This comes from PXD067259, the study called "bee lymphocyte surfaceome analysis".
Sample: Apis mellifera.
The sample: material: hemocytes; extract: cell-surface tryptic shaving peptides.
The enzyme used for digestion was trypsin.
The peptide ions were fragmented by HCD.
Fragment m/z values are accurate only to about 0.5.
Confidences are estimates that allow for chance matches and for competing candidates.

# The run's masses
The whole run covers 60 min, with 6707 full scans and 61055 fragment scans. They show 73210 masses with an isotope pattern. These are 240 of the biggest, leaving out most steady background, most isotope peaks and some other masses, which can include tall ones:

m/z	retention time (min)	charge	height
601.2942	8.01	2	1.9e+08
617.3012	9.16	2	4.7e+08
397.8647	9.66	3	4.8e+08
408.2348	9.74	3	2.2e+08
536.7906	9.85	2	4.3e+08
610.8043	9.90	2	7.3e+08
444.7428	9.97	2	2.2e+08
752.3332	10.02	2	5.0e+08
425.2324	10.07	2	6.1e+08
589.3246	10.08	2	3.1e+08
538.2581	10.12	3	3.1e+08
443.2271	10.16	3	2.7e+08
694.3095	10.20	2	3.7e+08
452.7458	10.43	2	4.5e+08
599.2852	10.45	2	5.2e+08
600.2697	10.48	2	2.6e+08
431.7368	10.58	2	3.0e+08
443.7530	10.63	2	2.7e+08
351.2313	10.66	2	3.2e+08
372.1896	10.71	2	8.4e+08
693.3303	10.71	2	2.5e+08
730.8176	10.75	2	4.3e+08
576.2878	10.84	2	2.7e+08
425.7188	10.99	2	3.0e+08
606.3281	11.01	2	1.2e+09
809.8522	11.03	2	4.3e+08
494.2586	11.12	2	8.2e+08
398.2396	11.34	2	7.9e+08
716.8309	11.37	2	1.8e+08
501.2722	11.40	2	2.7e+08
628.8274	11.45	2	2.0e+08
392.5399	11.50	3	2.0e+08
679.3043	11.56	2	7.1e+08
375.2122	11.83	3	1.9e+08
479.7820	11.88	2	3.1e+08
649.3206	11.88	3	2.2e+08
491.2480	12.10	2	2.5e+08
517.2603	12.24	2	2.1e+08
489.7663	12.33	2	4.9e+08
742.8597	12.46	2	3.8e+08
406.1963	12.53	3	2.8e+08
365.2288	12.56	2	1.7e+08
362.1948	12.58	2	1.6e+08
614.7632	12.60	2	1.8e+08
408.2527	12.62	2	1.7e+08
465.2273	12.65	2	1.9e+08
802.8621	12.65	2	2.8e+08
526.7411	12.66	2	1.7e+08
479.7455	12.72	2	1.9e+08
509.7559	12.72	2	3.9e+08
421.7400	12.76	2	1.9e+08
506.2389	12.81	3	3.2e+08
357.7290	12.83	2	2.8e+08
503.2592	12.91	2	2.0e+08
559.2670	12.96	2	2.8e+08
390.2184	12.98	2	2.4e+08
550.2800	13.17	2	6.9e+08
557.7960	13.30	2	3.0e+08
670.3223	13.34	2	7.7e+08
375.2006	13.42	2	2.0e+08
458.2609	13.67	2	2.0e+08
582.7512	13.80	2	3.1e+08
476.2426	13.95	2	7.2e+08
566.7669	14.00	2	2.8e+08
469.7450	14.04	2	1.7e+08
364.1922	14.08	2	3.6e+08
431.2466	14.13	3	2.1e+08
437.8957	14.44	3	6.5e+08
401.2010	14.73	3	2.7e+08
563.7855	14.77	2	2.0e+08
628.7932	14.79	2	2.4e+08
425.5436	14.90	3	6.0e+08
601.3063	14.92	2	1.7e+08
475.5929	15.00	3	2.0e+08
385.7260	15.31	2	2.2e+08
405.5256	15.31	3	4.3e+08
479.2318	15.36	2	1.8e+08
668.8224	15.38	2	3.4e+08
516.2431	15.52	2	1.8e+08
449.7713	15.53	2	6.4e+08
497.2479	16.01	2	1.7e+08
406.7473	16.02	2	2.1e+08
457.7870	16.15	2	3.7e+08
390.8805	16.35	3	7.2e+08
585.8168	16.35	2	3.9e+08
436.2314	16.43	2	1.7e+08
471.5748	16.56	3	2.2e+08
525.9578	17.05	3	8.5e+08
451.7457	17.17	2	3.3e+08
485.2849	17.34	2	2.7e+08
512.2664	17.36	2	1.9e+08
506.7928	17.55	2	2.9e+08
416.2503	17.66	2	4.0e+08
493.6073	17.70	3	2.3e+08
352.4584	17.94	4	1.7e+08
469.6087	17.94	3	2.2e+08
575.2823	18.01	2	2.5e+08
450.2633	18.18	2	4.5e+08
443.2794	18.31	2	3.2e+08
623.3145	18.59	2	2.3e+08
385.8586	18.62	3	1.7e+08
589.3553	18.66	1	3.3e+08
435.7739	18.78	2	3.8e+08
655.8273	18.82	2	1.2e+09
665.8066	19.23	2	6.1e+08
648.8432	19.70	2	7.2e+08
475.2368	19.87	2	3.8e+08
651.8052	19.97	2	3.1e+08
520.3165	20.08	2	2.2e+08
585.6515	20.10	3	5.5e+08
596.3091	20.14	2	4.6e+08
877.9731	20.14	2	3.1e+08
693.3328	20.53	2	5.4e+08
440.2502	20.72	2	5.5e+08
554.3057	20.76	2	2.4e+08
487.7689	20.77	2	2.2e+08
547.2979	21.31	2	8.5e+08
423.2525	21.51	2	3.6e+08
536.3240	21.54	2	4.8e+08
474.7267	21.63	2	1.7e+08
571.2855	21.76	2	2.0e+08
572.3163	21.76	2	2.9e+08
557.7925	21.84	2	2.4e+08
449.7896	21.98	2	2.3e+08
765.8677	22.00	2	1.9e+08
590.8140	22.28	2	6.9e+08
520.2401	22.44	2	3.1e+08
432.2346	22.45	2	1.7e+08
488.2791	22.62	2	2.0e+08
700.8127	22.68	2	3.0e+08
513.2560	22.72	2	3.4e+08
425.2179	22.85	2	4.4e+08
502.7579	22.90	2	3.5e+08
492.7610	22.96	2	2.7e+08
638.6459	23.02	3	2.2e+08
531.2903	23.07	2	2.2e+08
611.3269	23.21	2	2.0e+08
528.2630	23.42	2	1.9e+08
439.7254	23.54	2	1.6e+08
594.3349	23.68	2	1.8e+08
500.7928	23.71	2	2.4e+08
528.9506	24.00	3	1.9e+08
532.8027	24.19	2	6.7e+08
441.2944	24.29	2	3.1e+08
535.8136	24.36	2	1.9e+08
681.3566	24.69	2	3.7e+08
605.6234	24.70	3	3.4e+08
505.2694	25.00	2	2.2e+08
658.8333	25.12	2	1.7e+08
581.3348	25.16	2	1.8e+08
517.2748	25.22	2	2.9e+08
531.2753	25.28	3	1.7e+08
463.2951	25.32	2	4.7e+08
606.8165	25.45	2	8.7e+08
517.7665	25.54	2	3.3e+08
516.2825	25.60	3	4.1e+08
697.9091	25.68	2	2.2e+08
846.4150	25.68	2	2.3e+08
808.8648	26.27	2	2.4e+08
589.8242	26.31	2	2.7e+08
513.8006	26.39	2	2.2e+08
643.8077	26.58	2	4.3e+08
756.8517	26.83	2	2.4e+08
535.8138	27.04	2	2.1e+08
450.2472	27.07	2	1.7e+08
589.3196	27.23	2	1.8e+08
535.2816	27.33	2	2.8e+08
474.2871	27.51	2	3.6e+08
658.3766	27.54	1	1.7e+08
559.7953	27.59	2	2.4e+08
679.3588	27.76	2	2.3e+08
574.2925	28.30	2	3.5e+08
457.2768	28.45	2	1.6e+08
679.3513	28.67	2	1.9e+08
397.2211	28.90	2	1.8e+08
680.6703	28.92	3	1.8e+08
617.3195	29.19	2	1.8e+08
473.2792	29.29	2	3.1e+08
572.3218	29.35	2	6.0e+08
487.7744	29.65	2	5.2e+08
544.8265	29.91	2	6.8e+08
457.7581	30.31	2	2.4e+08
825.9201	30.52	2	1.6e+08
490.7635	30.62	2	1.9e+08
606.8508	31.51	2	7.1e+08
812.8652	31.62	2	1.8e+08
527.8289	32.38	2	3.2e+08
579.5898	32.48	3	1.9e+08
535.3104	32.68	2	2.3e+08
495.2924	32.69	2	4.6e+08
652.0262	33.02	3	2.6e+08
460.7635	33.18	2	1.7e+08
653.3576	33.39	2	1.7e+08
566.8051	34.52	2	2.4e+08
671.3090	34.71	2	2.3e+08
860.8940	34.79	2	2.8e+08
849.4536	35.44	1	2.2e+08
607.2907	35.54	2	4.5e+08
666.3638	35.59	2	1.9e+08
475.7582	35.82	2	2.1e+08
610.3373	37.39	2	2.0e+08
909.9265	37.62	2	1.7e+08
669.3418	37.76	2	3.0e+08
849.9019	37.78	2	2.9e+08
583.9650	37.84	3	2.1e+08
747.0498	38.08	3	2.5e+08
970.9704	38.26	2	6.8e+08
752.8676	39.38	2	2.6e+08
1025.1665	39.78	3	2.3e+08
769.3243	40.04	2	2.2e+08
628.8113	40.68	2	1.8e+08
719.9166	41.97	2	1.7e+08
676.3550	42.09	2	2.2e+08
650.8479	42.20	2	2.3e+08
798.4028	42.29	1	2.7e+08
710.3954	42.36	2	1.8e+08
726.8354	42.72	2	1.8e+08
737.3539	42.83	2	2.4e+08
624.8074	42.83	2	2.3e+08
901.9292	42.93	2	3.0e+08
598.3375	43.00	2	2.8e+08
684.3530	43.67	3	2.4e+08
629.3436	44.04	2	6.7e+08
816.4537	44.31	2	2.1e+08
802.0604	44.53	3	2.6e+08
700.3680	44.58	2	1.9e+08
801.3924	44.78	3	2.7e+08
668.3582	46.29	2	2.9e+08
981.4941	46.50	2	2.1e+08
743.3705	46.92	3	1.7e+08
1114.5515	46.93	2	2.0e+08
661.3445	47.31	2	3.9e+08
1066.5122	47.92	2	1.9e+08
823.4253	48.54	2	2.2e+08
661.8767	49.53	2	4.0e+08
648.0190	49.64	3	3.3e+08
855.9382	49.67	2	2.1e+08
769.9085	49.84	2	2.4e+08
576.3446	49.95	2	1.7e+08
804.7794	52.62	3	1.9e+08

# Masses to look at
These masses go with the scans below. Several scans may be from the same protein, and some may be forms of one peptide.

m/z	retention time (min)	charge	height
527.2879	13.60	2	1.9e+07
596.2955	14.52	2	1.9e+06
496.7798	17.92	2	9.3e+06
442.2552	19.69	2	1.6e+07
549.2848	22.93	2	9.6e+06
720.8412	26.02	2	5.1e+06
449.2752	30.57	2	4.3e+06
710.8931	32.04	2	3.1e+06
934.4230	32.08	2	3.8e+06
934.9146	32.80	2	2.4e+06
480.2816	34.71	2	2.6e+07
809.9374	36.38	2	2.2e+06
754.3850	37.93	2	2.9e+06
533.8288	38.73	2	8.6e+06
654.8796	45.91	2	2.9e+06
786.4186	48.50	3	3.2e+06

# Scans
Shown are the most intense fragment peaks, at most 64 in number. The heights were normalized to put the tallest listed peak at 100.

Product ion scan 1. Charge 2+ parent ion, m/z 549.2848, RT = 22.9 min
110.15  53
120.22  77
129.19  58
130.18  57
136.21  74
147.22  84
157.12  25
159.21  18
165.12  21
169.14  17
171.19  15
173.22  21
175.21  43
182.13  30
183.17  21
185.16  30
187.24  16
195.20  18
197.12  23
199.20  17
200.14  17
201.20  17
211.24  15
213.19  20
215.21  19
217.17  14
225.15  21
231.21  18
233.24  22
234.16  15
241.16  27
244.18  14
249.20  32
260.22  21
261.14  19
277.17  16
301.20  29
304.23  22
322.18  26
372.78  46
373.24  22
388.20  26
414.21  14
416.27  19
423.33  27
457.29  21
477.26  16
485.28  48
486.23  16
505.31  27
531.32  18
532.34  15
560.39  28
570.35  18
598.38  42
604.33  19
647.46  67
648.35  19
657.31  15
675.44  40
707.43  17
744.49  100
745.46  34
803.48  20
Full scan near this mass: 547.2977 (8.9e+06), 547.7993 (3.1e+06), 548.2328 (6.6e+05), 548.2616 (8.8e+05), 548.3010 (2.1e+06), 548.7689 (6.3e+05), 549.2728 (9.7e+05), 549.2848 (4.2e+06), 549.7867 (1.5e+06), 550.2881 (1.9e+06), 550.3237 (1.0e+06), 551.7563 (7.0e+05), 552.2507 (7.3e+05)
Rank 1: [-17.0265]-QELPSHYLK - very high
From: SPARC (LOC408937, A0A7M7GQ39)
Peak identities: immonium H at 110.15, y(1)-H2O at 129.19, immonium Y at 136.21, y(1) at 147.22, a(2) at 213.19, b(2) at 241.16, y(2) at 260.22, y(6)++ at 372.78, y(3) at 423.33, y(4) at 560.39, y(5) at 647.46, y(5) M+1 at 648.35, b(6)-H2O at 657.31, b(6) at 675.44, y(6) at 744.49, y(6) M+1 at 745.46

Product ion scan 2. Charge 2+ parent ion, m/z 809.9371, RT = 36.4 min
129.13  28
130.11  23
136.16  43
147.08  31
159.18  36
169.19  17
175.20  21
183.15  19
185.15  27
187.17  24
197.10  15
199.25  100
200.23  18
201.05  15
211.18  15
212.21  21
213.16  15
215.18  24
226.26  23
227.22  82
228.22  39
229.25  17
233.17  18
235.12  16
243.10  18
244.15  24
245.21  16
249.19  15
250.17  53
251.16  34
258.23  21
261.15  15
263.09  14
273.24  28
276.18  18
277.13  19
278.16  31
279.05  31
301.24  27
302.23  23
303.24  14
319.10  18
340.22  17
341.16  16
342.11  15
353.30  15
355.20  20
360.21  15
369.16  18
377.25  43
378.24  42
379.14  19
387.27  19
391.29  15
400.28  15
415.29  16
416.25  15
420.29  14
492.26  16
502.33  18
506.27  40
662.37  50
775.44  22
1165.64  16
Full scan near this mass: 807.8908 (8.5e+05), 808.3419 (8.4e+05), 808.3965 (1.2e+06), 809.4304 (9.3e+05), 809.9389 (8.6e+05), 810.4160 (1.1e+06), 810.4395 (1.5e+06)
Rank 1: IIVQNEFLGVTEEK - high
From: CLK4-associating serine/arginine rich protein (725528, A0A7M7FZK4)
Peak identities: y(1)-H2O at 129.13, y(1) at 147.08, a(2) at 199.25, b(2) at 227.22, y(2) at 276.18, y(4) at 506.27, y(6) at 662.37, y(7) at 775.44, y(10) at 1165.64

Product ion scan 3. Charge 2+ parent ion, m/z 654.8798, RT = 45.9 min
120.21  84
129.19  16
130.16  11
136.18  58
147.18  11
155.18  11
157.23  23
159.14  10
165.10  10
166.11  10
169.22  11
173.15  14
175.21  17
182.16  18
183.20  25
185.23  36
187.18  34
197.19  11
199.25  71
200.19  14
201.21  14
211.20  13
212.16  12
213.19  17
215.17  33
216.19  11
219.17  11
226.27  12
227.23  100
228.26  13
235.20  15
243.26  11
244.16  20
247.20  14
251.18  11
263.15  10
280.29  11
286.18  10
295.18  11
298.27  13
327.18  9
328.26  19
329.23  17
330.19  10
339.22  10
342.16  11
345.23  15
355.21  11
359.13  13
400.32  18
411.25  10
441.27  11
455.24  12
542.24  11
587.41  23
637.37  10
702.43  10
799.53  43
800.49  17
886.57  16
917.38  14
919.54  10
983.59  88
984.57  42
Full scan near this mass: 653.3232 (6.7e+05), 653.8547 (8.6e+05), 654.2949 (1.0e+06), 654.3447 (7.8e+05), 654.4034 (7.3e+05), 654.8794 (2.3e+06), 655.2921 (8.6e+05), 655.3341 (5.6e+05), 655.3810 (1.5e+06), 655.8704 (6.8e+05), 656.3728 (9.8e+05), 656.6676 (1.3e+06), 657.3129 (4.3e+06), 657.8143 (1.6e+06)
Rank 1: LLVPSPDEILGR - very high
From: Uncharacterized protein LOC725122 isoform X1 (LOC725122, A0A7M7G267)
Peak identities: y(1) at 175.21, a(2) at 199.25, y(2)-NH3 at 215.17, b(2) at 227.23, a(3) at 298.27, y(3)-NH3 at 328.26, y(3) at 345.23, y(7)++ at 400.32, y(5) at 587.41, y(6) at 702.43, y(7) at 799.53, y(7) M+1 at 800.49, y(8) at 886.57, y(9) at 983.59, y(9) M+1 at 984.57

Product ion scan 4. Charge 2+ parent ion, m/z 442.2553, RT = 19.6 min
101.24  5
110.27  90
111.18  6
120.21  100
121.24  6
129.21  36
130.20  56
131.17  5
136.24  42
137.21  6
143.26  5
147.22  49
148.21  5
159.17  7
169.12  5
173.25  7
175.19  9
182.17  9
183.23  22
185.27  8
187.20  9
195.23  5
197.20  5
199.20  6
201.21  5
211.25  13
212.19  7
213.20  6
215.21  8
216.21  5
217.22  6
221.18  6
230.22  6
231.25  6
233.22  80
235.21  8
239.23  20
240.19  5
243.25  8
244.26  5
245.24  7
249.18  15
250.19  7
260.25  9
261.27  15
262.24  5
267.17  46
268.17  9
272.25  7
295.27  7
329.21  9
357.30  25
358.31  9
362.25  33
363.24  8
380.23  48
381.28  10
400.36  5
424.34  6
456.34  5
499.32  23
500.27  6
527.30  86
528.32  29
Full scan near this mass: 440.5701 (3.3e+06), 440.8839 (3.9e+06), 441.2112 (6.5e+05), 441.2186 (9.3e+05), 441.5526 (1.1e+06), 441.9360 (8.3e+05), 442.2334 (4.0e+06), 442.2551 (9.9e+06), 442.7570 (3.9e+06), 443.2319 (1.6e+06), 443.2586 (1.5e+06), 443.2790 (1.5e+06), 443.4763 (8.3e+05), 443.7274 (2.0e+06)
Rank 1: HELFPIK - very high
From: SPARC (LOC408937, A0A7M7GQ39)
Peak identities: immonium F at 120.21, y(1)-H2O at 129.21, y(1) at 147.22, a(2) at 239.23, y(2)-NH3 at 243.25, b(2)-H2O at 249.18, y(2) at 260.25, b(2) at 267.17, y(3) at 357.30, b(3)-H2O at 362.25, b(3)-H2O M+1 at 363.24, b(3) at 380.23, b(3) M+1 at 381.28, a(4) at 499.32, b(4) at 527.30, b(4) M+1 at 528.32

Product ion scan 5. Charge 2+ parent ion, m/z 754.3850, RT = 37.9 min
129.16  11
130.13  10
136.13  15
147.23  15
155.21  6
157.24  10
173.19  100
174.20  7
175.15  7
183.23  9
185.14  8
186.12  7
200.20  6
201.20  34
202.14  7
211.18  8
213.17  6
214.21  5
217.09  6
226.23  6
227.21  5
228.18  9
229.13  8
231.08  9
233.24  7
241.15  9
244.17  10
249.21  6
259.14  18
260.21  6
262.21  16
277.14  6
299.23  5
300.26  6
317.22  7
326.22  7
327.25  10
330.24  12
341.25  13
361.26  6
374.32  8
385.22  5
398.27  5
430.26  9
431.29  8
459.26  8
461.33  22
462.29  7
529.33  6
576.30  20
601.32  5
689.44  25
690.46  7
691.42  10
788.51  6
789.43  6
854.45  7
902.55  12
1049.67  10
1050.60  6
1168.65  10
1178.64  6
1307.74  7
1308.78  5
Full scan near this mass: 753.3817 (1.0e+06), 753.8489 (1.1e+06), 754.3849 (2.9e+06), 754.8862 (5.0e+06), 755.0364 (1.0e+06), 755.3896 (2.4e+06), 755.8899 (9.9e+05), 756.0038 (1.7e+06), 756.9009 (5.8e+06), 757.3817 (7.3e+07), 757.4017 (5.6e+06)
Rank 1: SIEEFNVLDSNIK - very high
From: Uncharacterized protein LOC725122 isoform X1 (LOC725122, A0A7M7G267)
Peak identities: y(1)-H2O at 129.16, y(1) at 147.23, a(2) at 173.19, b(2)-H2O at 183.23, b(2) at 201.20, y(2) at 260.21, b(3) at 330.24, y(3) at 374.32, b(4) at 459.26, y(4) at 461.33, y(4) M+1 at 462.29, y(5) at 576.30, y(6) at 689.44, y(6) M+1 at 690.46, y(7) at 788.51, y(8) at 902.55, y(9) at 1049.67, y(9) M+1 at 1050.60, y(10) at 1178.64, y(11) at 1307.74, y(11) M+1 at 1308.78

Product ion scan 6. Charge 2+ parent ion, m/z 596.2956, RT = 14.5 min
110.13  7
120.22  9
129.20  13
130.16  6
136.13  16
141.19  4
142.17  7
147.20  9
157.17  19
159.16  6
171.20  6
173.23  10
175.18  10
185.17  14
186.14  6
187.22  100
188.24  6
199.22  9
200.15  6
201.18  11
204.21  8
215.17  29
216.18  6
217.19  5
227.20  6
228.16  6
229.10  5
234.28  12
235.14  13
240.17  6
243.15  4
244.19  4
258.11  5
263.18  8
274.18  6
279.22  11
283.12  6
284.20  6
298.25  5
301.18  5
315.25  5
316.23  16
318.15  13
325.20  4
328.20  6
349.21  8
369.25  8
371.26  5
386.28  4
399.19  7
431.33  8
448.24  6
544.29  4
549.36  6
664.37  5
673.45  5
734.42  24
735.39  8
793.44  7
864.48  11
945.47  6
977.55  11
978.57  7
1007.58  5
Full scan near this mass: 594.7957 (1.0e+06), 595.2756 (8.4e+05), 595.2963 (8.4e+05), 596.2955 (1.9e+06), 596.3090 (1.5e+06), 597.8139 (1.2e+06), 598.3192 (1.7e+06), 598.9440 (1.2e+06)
Rank 1: MMQQEIINGK - very high
From: a variant or close relative of Uncharacterized protein LOC725122 isoform X1 (LOC725122, A0A7M7G267)
Peak identities: y(1)-H2O at 129.20, y(1) at 147.20, y(2)-NH3 at 187.22, y(2) at 204.21, a(2) at 235.14, b(2) at 263.18, y(3)-NH3 at 301.18, y(3) at 318.15, y(4) at 431.33, y(6) at 673.45

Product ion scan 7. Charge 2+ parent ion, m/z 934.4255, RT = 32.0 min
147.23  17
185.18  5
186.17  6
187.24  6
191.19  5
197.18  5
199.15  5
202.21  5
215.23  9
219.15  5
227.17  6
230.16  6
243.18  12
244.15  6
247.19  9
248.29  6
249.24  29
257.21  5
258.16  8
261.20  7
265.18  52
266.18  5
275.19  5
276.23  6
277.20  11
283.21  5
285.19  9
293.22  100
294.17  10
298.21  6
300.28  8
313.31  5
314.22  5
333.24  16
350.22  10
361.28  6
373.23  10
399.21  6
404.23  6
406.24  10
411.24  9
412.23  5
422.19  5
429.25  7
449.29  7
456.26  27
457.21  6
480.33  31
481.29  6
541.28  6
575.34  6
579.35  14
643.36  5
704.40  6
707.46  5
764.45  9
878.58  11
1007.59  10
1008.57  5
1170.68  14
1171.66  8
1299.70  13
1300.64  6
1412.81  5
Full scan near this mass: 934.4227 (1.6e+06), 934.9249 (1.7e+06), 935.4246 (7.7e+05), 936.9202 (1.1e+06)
Rank 1: YEYIEYENGQVFGEK - very high
From: Uncharacterized protein LOC725122 isoform X1 (LOC725122, A0A7M7G267)
Peak identities: y(1) at 147.23, y(2)-H2O at 258.16, a(2) at 265.18, b(2)-H2O at 275.19, y(2) at 276.23, b(2) at 293.22, y(3) at 333.24, b(3) at 456.26, b(3) M+1 at 457.21, y(4) at 480.33, y(4) M+1 at 481.29, a(4) at 541.28, y(5) at 579.35, y(6) at 707.46, y(7) at 764.45, y(8) at 878.58, y(9) at 1007.59, y(9) M+1 at 1008.57, y(10) at 1170.68, y(10) M+1 at 1171.66, y(11) at 1299.70, y(11) M+1 at 1300.64, y(12) at 1412.81

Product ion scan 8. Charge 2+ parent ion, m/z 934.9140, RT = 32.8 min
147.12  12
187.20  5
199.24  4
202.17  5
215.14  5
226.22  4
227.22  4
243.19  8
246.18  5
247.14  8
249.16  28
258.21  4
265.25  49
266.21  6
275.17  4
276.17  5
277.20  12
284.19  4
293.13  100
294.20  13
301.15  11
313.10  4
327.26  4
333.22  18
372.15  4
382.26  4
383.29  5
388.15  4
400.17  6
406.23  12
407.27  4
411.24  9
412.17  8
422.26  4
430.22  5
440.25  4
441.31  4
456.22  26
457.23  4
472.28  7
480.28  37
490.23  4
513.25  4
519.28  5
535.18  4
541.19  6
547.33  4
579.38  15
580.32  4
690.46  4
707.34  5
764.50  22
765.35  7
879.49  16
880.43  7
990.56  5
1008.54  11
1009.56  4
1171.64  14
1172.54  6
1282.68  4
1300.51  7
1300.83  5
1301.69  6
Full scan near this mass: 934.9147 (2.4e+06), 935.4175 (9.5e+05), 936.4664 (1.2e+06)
Relative to scan 7, this peptide measures about 0.98 Da heavier. Shared peaks include scan 7's b(2), b(3), y(1), y(2), y(3), y(4), y(5) and y(7).
Rank 1: YEYIEYEN[+0.9840]GQVFGEK - high
From: Uncharacterized protein LOC725122 isoform X1 (LOC725122, A0A7M7G267)
Peak identities: y(1) at 147.12, y(2)-H2O at 258.21, a(2) at 265.25, b(2)-H2O at 275.17, y(2) at 276.17, b(2) at 293.13, y(3) at 333.22, y(8)++ at 440.25, b(3) at 456.22, b(3) M+1 at 457.23, y(4) at 480.28, y(5) at 579.38, y(5) M+1 at 580.32, y(6)-NH3 at 690.46, y(7) at 764.50, y(7) M+1 at 765.35, y(8) at 879.49, y(8) M+1 at 880.43, y(9) at 1008.54, y(9) M+1 at 1009.56, y(10) at 1171.64, y(10) M+1 at 1172.54, y(11)-H2O at 1282.68, y(11) at 1300.51

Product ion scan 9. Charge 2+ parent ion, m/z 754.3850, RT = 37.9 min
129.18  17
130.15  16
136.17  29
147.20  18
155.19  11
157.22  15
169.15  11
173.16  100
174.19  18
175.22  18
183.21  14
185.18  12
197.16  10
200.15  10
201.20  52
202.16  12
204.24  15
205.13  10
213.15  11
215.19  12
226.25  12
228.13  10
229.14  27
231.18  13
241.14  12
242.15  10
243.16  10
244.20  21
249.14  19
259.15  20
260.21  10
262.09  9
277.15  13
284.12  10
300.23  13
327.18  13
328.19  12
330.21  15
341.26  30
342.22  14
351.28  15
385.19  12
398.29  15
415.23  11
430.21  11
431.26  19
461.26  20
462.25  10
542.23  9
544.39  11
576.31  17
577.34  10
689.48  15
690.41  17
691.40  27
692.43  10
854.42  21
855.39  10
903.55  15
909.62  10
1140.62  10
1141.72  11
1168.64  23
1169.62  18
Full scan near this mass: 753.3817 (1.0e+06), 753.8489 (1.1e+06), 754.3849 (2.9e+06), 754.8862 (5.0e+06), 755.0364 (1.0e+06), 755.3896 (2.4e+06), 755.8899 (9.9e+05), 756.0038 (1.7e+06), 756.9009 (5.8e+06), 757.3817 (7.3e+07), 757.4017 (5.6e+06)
Same precursor as scan 5 and at about the same time. Shared peaks include that scan's b(2), b(3), y(1), y(4), y(5) and y(6).
Rank 1: SIEEFNVLDSNIK - very high
From: Uncharacterized protein LOC725122 isoform X1 (LOC725122, A0A7M7G267)
Peak identities: y(1)-H2O at 129.18, y(1) at 147.20, a(2) at 173.16, b(2)-H2O at 183.21, b(2) at 201.20, b(3) at 330.21, a(4) at 431.26, y(4) at 461.26, y(5) at 576.31, y(6) at 689.48

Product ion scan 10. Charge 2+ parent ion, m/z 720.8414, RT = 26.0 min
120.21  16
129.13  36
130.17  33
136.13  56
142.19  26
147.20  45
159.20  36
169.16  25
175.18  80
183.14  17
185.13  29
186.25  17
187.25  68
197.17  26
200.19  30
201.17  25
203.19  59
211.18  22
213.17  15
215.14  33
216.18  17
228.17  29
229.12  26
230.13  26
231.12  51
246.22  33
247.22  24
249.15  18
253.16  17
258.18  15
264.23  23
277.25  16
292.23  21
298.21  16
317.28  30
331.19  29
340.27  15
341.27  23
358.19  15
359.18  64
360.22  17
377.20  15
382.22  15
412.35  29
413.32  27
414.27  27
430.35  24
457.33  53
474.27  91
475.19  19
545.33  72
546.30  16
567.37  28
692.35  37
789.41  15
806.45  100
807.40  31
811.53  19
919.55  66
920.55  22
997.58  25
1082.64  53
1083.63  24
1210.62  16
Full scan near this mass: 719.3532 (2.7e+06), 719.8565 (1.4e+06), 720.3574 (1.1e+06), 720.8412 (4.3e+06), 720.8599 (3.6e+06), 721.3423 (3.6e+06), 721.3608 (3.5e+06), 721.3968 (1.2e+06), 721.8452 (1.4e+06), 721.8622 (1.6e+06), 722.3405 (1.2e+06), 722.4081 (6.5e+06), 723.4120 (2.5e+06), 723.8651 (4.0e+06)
Rank 1: TEQYLNFAPSDR - very high
From: Uncharacterized protein LOC725122 isoform X1 (LOC725122, A0A7M7G267)
Peak identities: immonium F at 120.21, immonium Y at 136.13, y(1) at 175.18, a(2) at 203.19, b(2)-H2O at 213.17, b(2) at 231.12, a(3) at 331.19, b(3)-H2O at 341.27, b(3) at 359.18, y(3) at 377.20, y(4) at 474.27, y(4) M+1 at 475.19, y(5) at 545.33, y(5) M+1 at 546.30, y(6) at 692.35, y(7)-NH3 at 789.41, y(7) at 806.45, y(7) M+1 at 807.40, y(8) at 919.55, y(8) M+1 at 920.55, y(9) at 1082.64, y(9) M+1 at 1083.63, y(10) at 1210.62

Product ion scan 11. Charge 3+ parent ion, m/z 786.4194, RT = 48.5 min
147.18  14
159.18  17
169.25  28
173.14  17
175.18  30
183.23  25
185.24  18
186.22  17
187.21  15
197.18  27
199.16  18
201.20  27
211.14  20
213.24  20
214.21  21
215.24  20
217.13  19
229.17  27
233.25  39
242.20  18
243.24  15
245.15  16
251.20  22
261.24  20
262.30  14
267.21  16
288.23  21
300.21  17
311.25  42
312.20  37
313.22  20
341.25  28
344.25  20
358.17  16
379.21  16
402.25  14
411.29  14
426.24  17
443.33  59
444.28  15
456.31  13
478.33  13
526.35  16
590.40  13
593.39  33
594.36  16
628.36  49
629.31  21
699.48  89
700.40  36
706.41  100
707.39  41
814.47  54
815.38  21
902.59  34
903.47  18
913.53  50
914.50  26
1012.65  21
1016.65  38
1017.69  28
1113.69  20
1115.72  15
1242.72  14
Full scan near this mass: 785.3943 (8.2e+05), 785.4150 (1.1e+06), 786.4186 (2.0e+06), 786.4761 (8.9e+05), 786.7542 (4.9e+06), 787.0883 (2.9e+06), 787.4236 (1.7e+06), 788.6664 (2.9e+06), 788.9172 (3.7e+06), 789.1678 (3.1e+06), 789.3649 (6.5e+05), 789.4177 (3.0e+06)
Rank 1: HLQVDLPVNVETVVDAPNEIR - very high
From: Uncharacterized protein LOC725122 isoform X1 (LOC725122, A0A7M7G267)
Peak identities: y(1) at 175.18, b(2)-H2O at 233.25, b(2) at 251.20, y(2) at 288.23, b(3) at 379.21, b(7)++ at 402.25, b(4) at 478.33, b(5) at 593.39, b(5) M+1 at 594.36, y(5) at 628.36, y(5) M+1 at 629.31, y(6) at 699.48, y(6) M+1 at 700.40, b(6) at 706.41, b(6) M+1 at 707.39, y(7) at 814.47, y(7) M+1 at 815.38, b(8) at 902.59, b(8) M+1 at 903.47, y(8) at 913.53, y(8) M+1 at 914.50, y(9) at 1012.65, b(9) at 1016.65, b(9) M+1 at 1017.69, y(10) at 1113.69, b(10) at 1115.72, y(11) at 1242.72

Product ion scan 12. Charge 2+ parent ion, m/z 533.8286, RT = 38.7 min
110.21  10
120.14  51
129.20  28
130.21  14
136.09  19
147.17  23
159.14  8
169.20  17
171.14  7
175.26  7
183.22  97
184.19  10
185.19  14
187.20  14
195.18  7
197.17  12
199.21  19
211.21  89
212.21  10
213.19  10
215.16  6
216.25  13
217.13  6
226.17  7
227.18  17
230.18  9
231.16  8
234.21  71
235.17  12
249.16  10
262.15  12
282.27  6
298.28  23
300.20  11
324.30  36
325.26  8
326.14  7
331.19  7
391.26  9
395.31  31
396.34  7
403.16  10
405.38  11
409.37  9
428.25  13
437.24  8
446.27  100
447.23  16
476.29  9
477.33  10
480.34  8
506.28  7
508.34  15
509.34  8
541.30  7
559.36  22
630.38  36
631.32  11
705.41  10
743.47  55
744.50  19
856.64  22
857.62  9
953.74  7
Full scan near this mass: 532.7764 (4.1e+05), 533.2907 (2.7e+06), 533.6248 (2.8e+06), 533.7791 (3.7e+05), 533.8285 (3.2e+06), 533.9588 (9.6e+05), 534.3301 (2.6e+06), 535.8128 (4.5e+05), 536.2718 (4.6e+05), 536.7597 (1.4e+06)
Rank 1: LPLLALPDSK - very high
From: Uncharacterized protein LOC725122 isoform X1 (LOC725122, A0A7M7G267)
Peak identities: y(1)-H2O at 129.20, y(1) at 147.17, a(2) at 183.22, b(2) at 211.21, y(2) at 234.21, b(3) at 324.30, y(3)-H2O at 331.19, a(4) at 409.37, y(4)-H2O at 428.25, b(4) at 437.24, y(4) at 446.27, y(4) M+1 at 447.23, y(9)++ at 477.33, a(5) at 480.34, b(5) at 508.34, y(5)-H2O at 541.30, y(5) at 559.36, y(6) at 630.38, y(6) M+1 at 631.32, y(7) at 743.47, y(7) M+1 at 744.50, y(8) at 856.64, y(8) M+1 at 857.62, y(9) at 953.74

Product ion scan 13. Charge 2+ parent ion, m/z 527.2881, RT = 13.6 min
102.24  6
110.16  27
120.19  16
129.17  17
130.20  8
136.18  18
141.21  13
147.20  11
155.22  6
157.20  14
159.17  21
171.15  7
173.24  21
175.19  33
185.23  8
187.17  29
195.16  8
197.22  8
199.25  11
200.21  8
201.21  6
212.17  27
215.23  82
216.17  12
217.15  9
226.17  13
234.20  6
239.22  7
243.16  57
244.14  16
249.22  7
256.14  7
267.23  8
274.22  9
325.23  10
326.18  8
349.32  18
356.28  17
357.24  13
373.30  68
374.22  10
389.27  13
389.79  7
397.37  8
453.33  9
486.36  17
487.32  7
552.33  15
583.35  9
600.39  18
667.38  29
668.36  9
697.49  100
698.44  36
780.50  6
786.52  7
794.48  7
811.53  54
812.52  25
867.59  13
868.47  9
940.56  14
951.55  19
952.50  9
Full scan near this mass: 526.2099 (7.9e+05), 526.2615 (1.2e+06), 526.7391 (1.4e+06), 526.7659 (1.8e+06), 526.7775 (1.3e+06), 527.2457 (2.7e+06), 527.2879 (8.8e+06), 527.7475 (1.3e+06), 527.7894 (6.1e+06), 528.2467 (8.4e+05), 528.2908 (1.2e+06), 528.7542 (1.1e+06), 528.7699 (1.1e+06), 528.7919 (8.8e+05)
Rank 1: LENPNIPTR - very high
From: Uncharacterized protein LOC725122 isoform X1 (LOC725122, A0A7M7G267)
Peak identities: y(1)-H2O at 157.20, y(1) at 175.19, a(2) at 215.23, b(2) at 243.16, y(6)++ at 349.32, y(3)-NH3 at 356.28, b(3) at 357.24, y(3) at 373.30, y(3) M+1 at 374.22, y(7)-H2O++ at 397.37, y(4) at 486.36, y(4) M+1 at 487.32, y(5)-NH3 at 583.35, y(5) at 600.39, y(6) at 697.49, y(6) M+1 at 698.44, y(7)-NH3 at 794.48, y(7) at 811.53, y(7) M+1 at 812.52, y(8) at 940.56

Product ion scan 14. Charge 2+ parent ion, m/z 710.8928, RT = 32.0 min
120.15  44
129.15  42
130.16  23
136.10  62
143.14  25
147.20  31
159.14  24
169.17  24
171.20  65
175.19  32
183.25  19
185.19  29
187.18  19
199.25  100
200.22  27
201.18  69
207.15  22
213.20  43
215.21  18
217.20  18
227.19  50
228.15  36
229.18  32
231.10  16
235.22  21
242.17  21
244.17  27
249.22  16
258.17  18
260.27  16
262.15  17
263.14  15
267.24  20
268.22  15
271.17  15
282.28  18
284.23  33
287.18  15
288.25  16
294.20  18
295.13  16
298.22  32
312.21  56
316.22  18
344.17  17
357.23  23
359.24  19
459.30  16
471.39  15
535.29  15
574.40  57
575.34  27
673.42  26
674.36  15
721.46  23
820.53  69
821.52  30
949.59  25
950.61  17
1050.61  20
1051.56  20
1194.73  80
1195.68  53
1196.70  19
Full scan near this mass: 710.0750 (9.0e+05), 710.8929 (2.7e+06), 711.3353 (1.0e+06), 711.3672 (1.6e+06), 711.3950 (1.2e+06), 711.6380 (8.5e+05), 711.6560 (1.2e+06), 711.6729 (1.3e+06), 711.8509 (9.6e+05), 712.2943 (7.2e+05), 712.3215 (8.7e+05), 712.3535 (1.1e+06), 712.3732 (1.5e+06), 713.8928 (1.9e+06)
Rank 1: ILGSTEFVGTQIR - very high
From: Transcription initiation factor TFIID subunit 4 isoform X1 (408923, A0A7M7IIC7)
Peak identities: immonium F at 120.15, y(1) at 175.19, a(2) at 199.25, b(2) at 227.19, b(3) at 284.23, y(2) at 288.25, y(5) at 574.40, y(5) M+1 at 575.34, y(6) at 673.42, y(6) M+1 at 674.36, y(7) at 820.53, y(7) M+1 at 821.52, y(8) at 949.59, y(8) M+1 at 950.61, y(9) at 1050.61, y(11) at 1194.73, y(11) M+1 at 1195.68

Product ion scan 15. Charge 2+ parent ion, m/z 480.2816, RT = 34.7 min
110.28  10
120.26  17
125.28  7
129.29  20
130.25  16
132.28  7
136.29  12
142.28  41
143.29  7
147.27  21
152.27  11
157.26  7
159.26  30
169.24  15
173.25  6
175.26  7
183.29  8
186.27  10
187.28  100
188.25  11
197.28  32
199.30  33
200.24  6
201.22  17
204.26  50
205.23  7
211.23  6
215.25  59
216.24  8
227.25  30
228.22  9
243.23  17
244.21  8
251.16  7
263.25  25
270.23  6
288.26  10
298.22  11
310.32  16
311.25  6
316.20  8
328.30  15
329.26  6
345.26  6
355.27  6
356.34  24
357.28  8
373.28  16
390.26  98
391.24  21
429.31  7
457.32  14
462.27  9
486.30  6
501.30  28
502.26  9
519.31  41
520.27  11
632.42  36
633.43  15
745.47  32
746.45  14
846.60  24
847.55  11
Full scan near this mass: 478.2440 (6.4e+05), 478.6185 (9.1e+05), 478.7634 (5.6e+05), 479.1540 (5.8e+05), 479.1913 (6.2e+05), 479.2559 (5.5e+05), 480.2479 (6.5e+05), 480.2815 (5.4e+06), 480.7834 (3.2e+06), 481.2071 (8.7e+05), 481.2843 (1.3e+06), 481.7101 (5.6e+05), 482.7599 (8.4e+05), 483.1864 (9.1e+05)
Rank 1: ITLIEWGK - very high
From: SPARC (LOC408937, A0A7M7GQ39)
Peak identities: y(1) at 147.27, immonium W at 159.26, y(2)-H2O at 186.27, a(2) at 187.28, b(2)-H2O at 197.28, y(2) at 204.26, b(2) at 215.25, b(3)-H2O at 310.32, b(3) at 328.30, y(3)-NH3 or y(6)++ at 373.28, y(3) at 390.26, y(3) M+1 at 391.24, y(4)-H2O at 501.30, y(4)-H2O M+1 at 502.26, y(4) at 519.31, y(4) M+1 at 520.27, y(5) at 632.42, y(5) M+1 at 633.43, y(6) at 745.47, y(6) M+1 at 746.45, y(7) at 846.60, y(7) M+1 at 847.55

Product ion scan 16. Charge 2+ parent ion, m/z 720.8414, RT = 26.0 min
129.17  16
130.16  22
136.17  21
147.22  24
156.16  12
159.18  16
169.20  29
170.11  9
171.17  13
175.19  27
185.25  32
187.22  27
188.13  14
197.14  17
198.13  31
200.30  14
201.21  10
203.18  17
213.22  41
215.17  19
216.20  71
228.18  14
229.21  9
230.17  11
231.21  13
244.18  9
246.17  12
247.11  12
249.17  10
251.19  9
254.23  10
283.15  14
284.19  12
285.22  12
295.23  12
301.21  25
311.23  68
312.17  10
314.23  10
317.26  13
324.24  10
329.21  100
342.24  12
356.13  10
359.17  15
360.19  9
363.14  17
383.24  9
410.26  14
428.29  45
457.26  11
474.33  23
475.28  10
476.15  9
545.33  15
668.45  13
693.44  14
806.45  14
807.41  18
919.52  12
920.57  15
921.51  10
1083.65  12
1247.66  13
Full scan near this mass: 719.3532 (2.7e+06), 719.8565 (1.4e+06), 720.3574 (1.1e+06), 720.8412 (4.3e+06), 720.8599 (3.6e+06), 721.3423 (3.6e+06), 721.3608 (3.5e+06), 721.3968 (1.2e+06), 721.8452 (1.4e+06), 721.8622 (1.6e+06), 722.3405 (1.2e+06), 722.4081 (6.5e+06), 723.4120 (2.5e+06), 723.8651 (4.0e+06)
The same precursor as scan 10 and at about the same time. Shared peaks include that scan's b(2), b(3), y(1), y(4), y(5), y(7) and y(8).
Rank 1: TEQYLNFAPSDR - high
From: Uncharacterized protein LOC725122 isoform X1 (LOC725122, A0A7M7G267)
Peak identities: immonium Y at 136.17, y(1) at 175.19, a(2) at 203.18, b(2)-H2O at 213.22, b(2) at 231.21, b(3)-NH3 at 342.24, b(3) at 359.17, y(4)-NH3 at 457.26, y(4) at 474.33, y(5) at 545.33, y(7) at 806.45, y(8) at 919.52

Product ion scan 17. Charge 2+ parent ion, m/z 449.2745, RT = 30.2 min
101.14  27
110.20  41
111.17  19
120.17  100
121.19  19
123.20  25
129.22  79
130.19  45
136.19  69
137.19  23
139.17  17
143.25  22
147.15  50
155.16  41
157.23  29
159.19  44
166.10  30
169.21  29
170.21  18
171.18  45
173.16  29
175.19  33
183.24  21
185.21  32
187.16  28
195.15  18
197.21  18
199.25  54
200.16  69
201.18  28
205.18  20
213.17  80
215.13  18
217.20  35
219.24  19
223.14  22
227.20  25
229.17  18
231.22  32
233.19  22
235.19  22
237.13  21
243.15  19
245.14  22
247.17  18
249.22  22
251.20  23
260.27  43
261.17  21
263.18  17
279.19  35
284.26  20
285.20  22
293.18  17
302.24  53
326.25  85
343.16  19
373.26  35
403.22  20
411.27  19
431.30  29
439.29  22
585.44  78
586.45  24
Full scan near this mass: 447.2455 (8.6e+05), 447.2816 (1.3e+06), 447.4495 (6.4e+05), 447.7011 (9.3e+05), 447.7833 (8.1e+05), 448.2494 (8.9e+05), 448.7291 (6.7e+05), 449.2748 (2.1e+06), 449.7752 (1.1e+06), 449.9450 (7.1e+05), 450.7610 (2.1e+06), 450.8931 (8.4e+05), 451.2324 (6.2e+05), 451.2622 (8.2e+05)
Rank 1: AGALPDILK - very high
From: Uncharacterized protein LOC725122 isoform X1 (LOC725122, A0A7M7G267)
Peak identities: a(2) at 101.14, b(2) or y(1)-H2O at 129.22, y(1) at 147.15, b(3) at 200.16, y(2) at 260.27, y(3) at 373.26, y(5) at 585.44, y(5) M+1 at 586.45

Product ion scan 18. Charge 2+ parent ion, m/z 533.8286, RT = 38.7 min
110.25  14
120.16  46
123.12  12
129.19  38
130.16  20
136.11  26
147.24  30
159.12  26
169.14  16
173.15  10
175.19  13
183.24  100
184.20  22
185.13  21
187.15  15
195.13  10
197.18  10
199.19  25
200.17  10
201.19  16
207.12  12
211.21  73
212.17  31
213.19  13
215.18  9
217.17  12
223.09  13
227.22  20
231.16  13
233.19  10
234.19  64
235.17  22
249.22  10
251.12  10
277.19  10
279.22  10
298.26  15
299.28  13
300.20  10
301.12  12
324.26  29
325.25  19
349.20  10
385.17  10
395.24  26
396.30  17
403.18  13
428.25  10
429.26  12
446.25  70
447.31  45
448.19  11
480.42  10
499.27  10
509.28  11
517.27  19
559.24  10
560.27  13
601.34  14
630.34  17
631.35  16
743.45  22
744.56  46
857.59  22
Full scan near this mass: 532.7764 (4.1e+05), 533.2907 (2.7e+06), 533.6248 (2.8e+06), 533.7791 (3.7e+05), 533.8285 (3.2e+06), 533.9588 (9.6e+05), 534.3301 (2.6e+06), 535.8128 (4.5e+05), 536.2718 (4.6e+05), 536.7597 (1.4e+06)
Same precursor as scan 12 and at about the same time. The peaks in common include that scan's b(2), b(3), y(1), y(2), y(4), y(5), y(6) and y(7).
Rank 1: LPLLALPDSK - very high
From: Uncharacterized protein LOC725122 isoform X1 (LOC725122, A0A7M7G267)
Peak identities: y(1)-H2O at 129.19, y(1) at 147.24, a(2) at 183.24, b(2) at 211.21, y(2)-NH3 at 217.17, y(2) at 234.19, b(3) at 324.26, y(3) at 349.20, y(4)-H2O at 428.25, y(4)-NH3 or y(8)++ at 429.26, y(4) at 446.25, y(5) at 559.24, y(6) at 630.34, y(7) at 743.45

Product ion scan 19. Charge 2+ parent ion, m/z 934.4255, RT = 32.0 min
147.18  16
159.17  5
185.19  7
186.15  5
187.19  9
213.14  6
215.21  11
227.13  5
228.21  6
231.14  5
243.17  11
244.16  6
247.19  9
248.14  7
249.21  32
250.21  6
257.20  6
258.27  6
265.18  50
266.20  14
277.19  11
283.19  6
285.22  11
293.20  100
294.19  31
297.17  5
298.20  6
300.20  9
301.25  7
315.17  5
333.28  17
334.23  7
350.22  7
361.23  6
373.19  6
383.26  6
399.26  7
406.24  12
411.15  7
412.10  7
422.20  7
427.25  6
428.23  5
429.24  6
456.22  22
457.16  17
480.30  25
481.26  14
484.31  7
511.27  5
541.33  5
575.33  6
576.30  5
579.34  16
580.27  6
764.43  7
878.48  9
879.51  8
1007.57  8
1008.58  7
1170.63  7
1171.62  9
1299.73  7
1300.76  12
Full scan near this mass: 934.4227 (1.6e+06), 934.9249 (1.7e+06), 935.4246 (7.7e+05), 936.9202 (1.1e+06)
Same precursor as scan 7 and at about the same time. Recurring here: that scan's y(3), y(4), y(5), y(7), y(8), y(9), y(10) and y(11).
Rank 1: YEYIEYENGQVFGEK - very high
From: Uncharacterized protein LOC725122 isoform X1 (LOC725122, A0A7M7G267)
Peak identities: y(1) at 147.18, a(2) at 265.18, b(2) at 293.20, y(3)-H2O at 315.17, y(3) at 333.28, b(3) at 456.22, y(4) at 480.30, a(4) at 541.33, y(5) at 579.34, y(5) M+1 at 580.27, y(7) at 764.43, y(8) at 878.48, y(9) at 1007.57, y(10) at 1170.63, y(11) at 1299.73

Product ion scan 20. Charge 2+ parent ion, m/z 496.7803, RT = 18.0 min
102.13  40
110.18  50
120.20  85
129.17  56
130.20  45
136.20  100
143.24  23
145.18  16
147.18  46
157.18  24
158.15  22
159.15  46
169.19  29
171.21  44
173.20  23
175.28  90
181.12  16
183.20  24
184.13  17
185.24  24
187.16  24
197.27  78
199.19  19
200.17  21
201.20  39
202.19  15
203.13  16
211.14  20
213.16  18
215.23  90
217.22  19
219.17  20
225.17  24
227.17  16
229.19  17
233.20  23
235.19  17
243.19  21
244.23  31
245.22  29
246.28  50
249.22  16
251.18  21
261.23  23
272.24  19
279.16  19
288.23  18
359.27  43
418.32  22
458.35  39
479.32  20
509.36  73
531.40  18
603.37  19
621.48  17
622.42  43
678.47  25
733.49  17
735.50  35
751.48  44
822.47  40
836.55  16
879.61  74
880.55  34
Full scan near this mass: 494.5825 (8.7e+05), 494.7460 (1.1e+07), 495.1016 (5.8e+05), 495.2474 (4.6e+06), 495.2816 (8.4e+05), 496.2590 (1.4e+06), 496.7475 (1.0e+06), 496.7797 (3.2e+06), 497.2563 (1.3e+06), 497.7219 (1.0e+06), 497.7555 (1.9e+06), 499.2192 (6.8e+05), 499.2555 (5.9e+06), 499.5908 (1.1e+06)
Rank 1: LGSGGYVALR - very high
From: Uncharacterized protein LOC725122 isoform X1 (LOC725122, A0A7M7G267)
Peak identities: immonium Y at 136.20, a(2) at 143.24, y(1)-H2O at 157.18, b(2) at 171.21, y(1) at 175.28, y(2) at 288.23, y(3) at 359.27, y(4) at 458.35, y(5) at 621.48, y(6) at 678.47, y(7) at 735.50, y(8) at 822.47, y(9) at 879.61, y(9) M+1 at 880.55

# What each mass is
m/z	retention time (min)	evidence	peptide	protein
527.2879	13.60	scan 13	LENPNIPTR	Uncharacterized protein LOC725122 isoform X1 (A0A7M7G267)
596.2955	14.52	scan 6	MMQQEIINGK	a variant or close relative of Uncharacterized protein LOC725122 isoform X1 (A0A7M7G267)
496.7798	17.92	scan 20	LGSGGYVALR	Uncharacterized protein LOC725122 isoform X1 (A0A7M7G267)
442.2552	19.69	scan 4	HELFPIK	SPARC (A0A7M7GQ39)
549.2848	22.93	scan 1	[-17.0265]-QELPSHYLK	SPARC (A0A7M7GQ39)
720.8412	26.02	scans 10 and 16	TEQYLNFAPSDR	Uncharacterized protein LOC725122 isoform X1 (A0A7M7G267)
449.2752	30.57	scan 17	AGALPDILK	Uncharacterized protein LOC725122 isoform X1 (A0A7M7G267)
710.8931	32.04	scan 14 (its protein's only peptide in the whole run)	ILGSTEFVGTQIR	Transcription initiation factor TFIID subunit 4 isoform X1 (A0A7M7IIC7) (rests on one peptide)
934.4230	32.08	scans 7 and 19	YEYIEYENGQVFGEK	Uncharacterized protein LOC725122 isoform X1 (A0A7M7G267)
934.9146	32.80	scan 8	YEYIEYEN[+0.9840]GQVFGEK	Uncharacterized protein LOC725122 isoform X1 (A0A7M7G267)
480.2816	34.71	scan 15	ITLIEWGK	SPARC (A0A7M7GQ39)
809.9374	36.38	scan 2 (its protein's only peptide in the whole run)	IIVQNEFLGVTEEK	CLK4-associating serine/arginine rich protein (A0A7M7FZK4) (rests on one peptide)
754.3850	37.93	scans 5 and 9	SIEEFNVLDSNIK	Uncharacterized protein LOC725122 isoform X1 (A0A7M7G267)
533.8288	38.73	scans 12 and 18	LPLLALPDSK	Uncharacterized protein LOC725122 isoform X1 (A0A7M7G267)
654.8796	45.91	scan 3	LLVPSPDEILGR	Uncharacterized protein LOC725122 isoform X1 (A0A7M7G267)
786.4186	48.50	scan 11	HLQVDLPVNVETVVDAPNEIR	Uncharacterized protein LOC725122 isoform X1 (A0A7M7G267)

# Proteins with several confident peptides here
- Scans 1, 4 and 15: 3 peptides of SPARC (LOC408937, A0A7M7GQ39). These scans cover residues 198-206, 242-248 and 273-280 of its 304 residues.
- Scans 3, 5, 6, 7, 8, 9, 10, 11, 12, 13, 16, 17, 18, 19 and 20: 10 peptides of Uncharacterized protein LOC725122 isoform X1 (LOC725122, A0A7M7G267) or of its close relatives.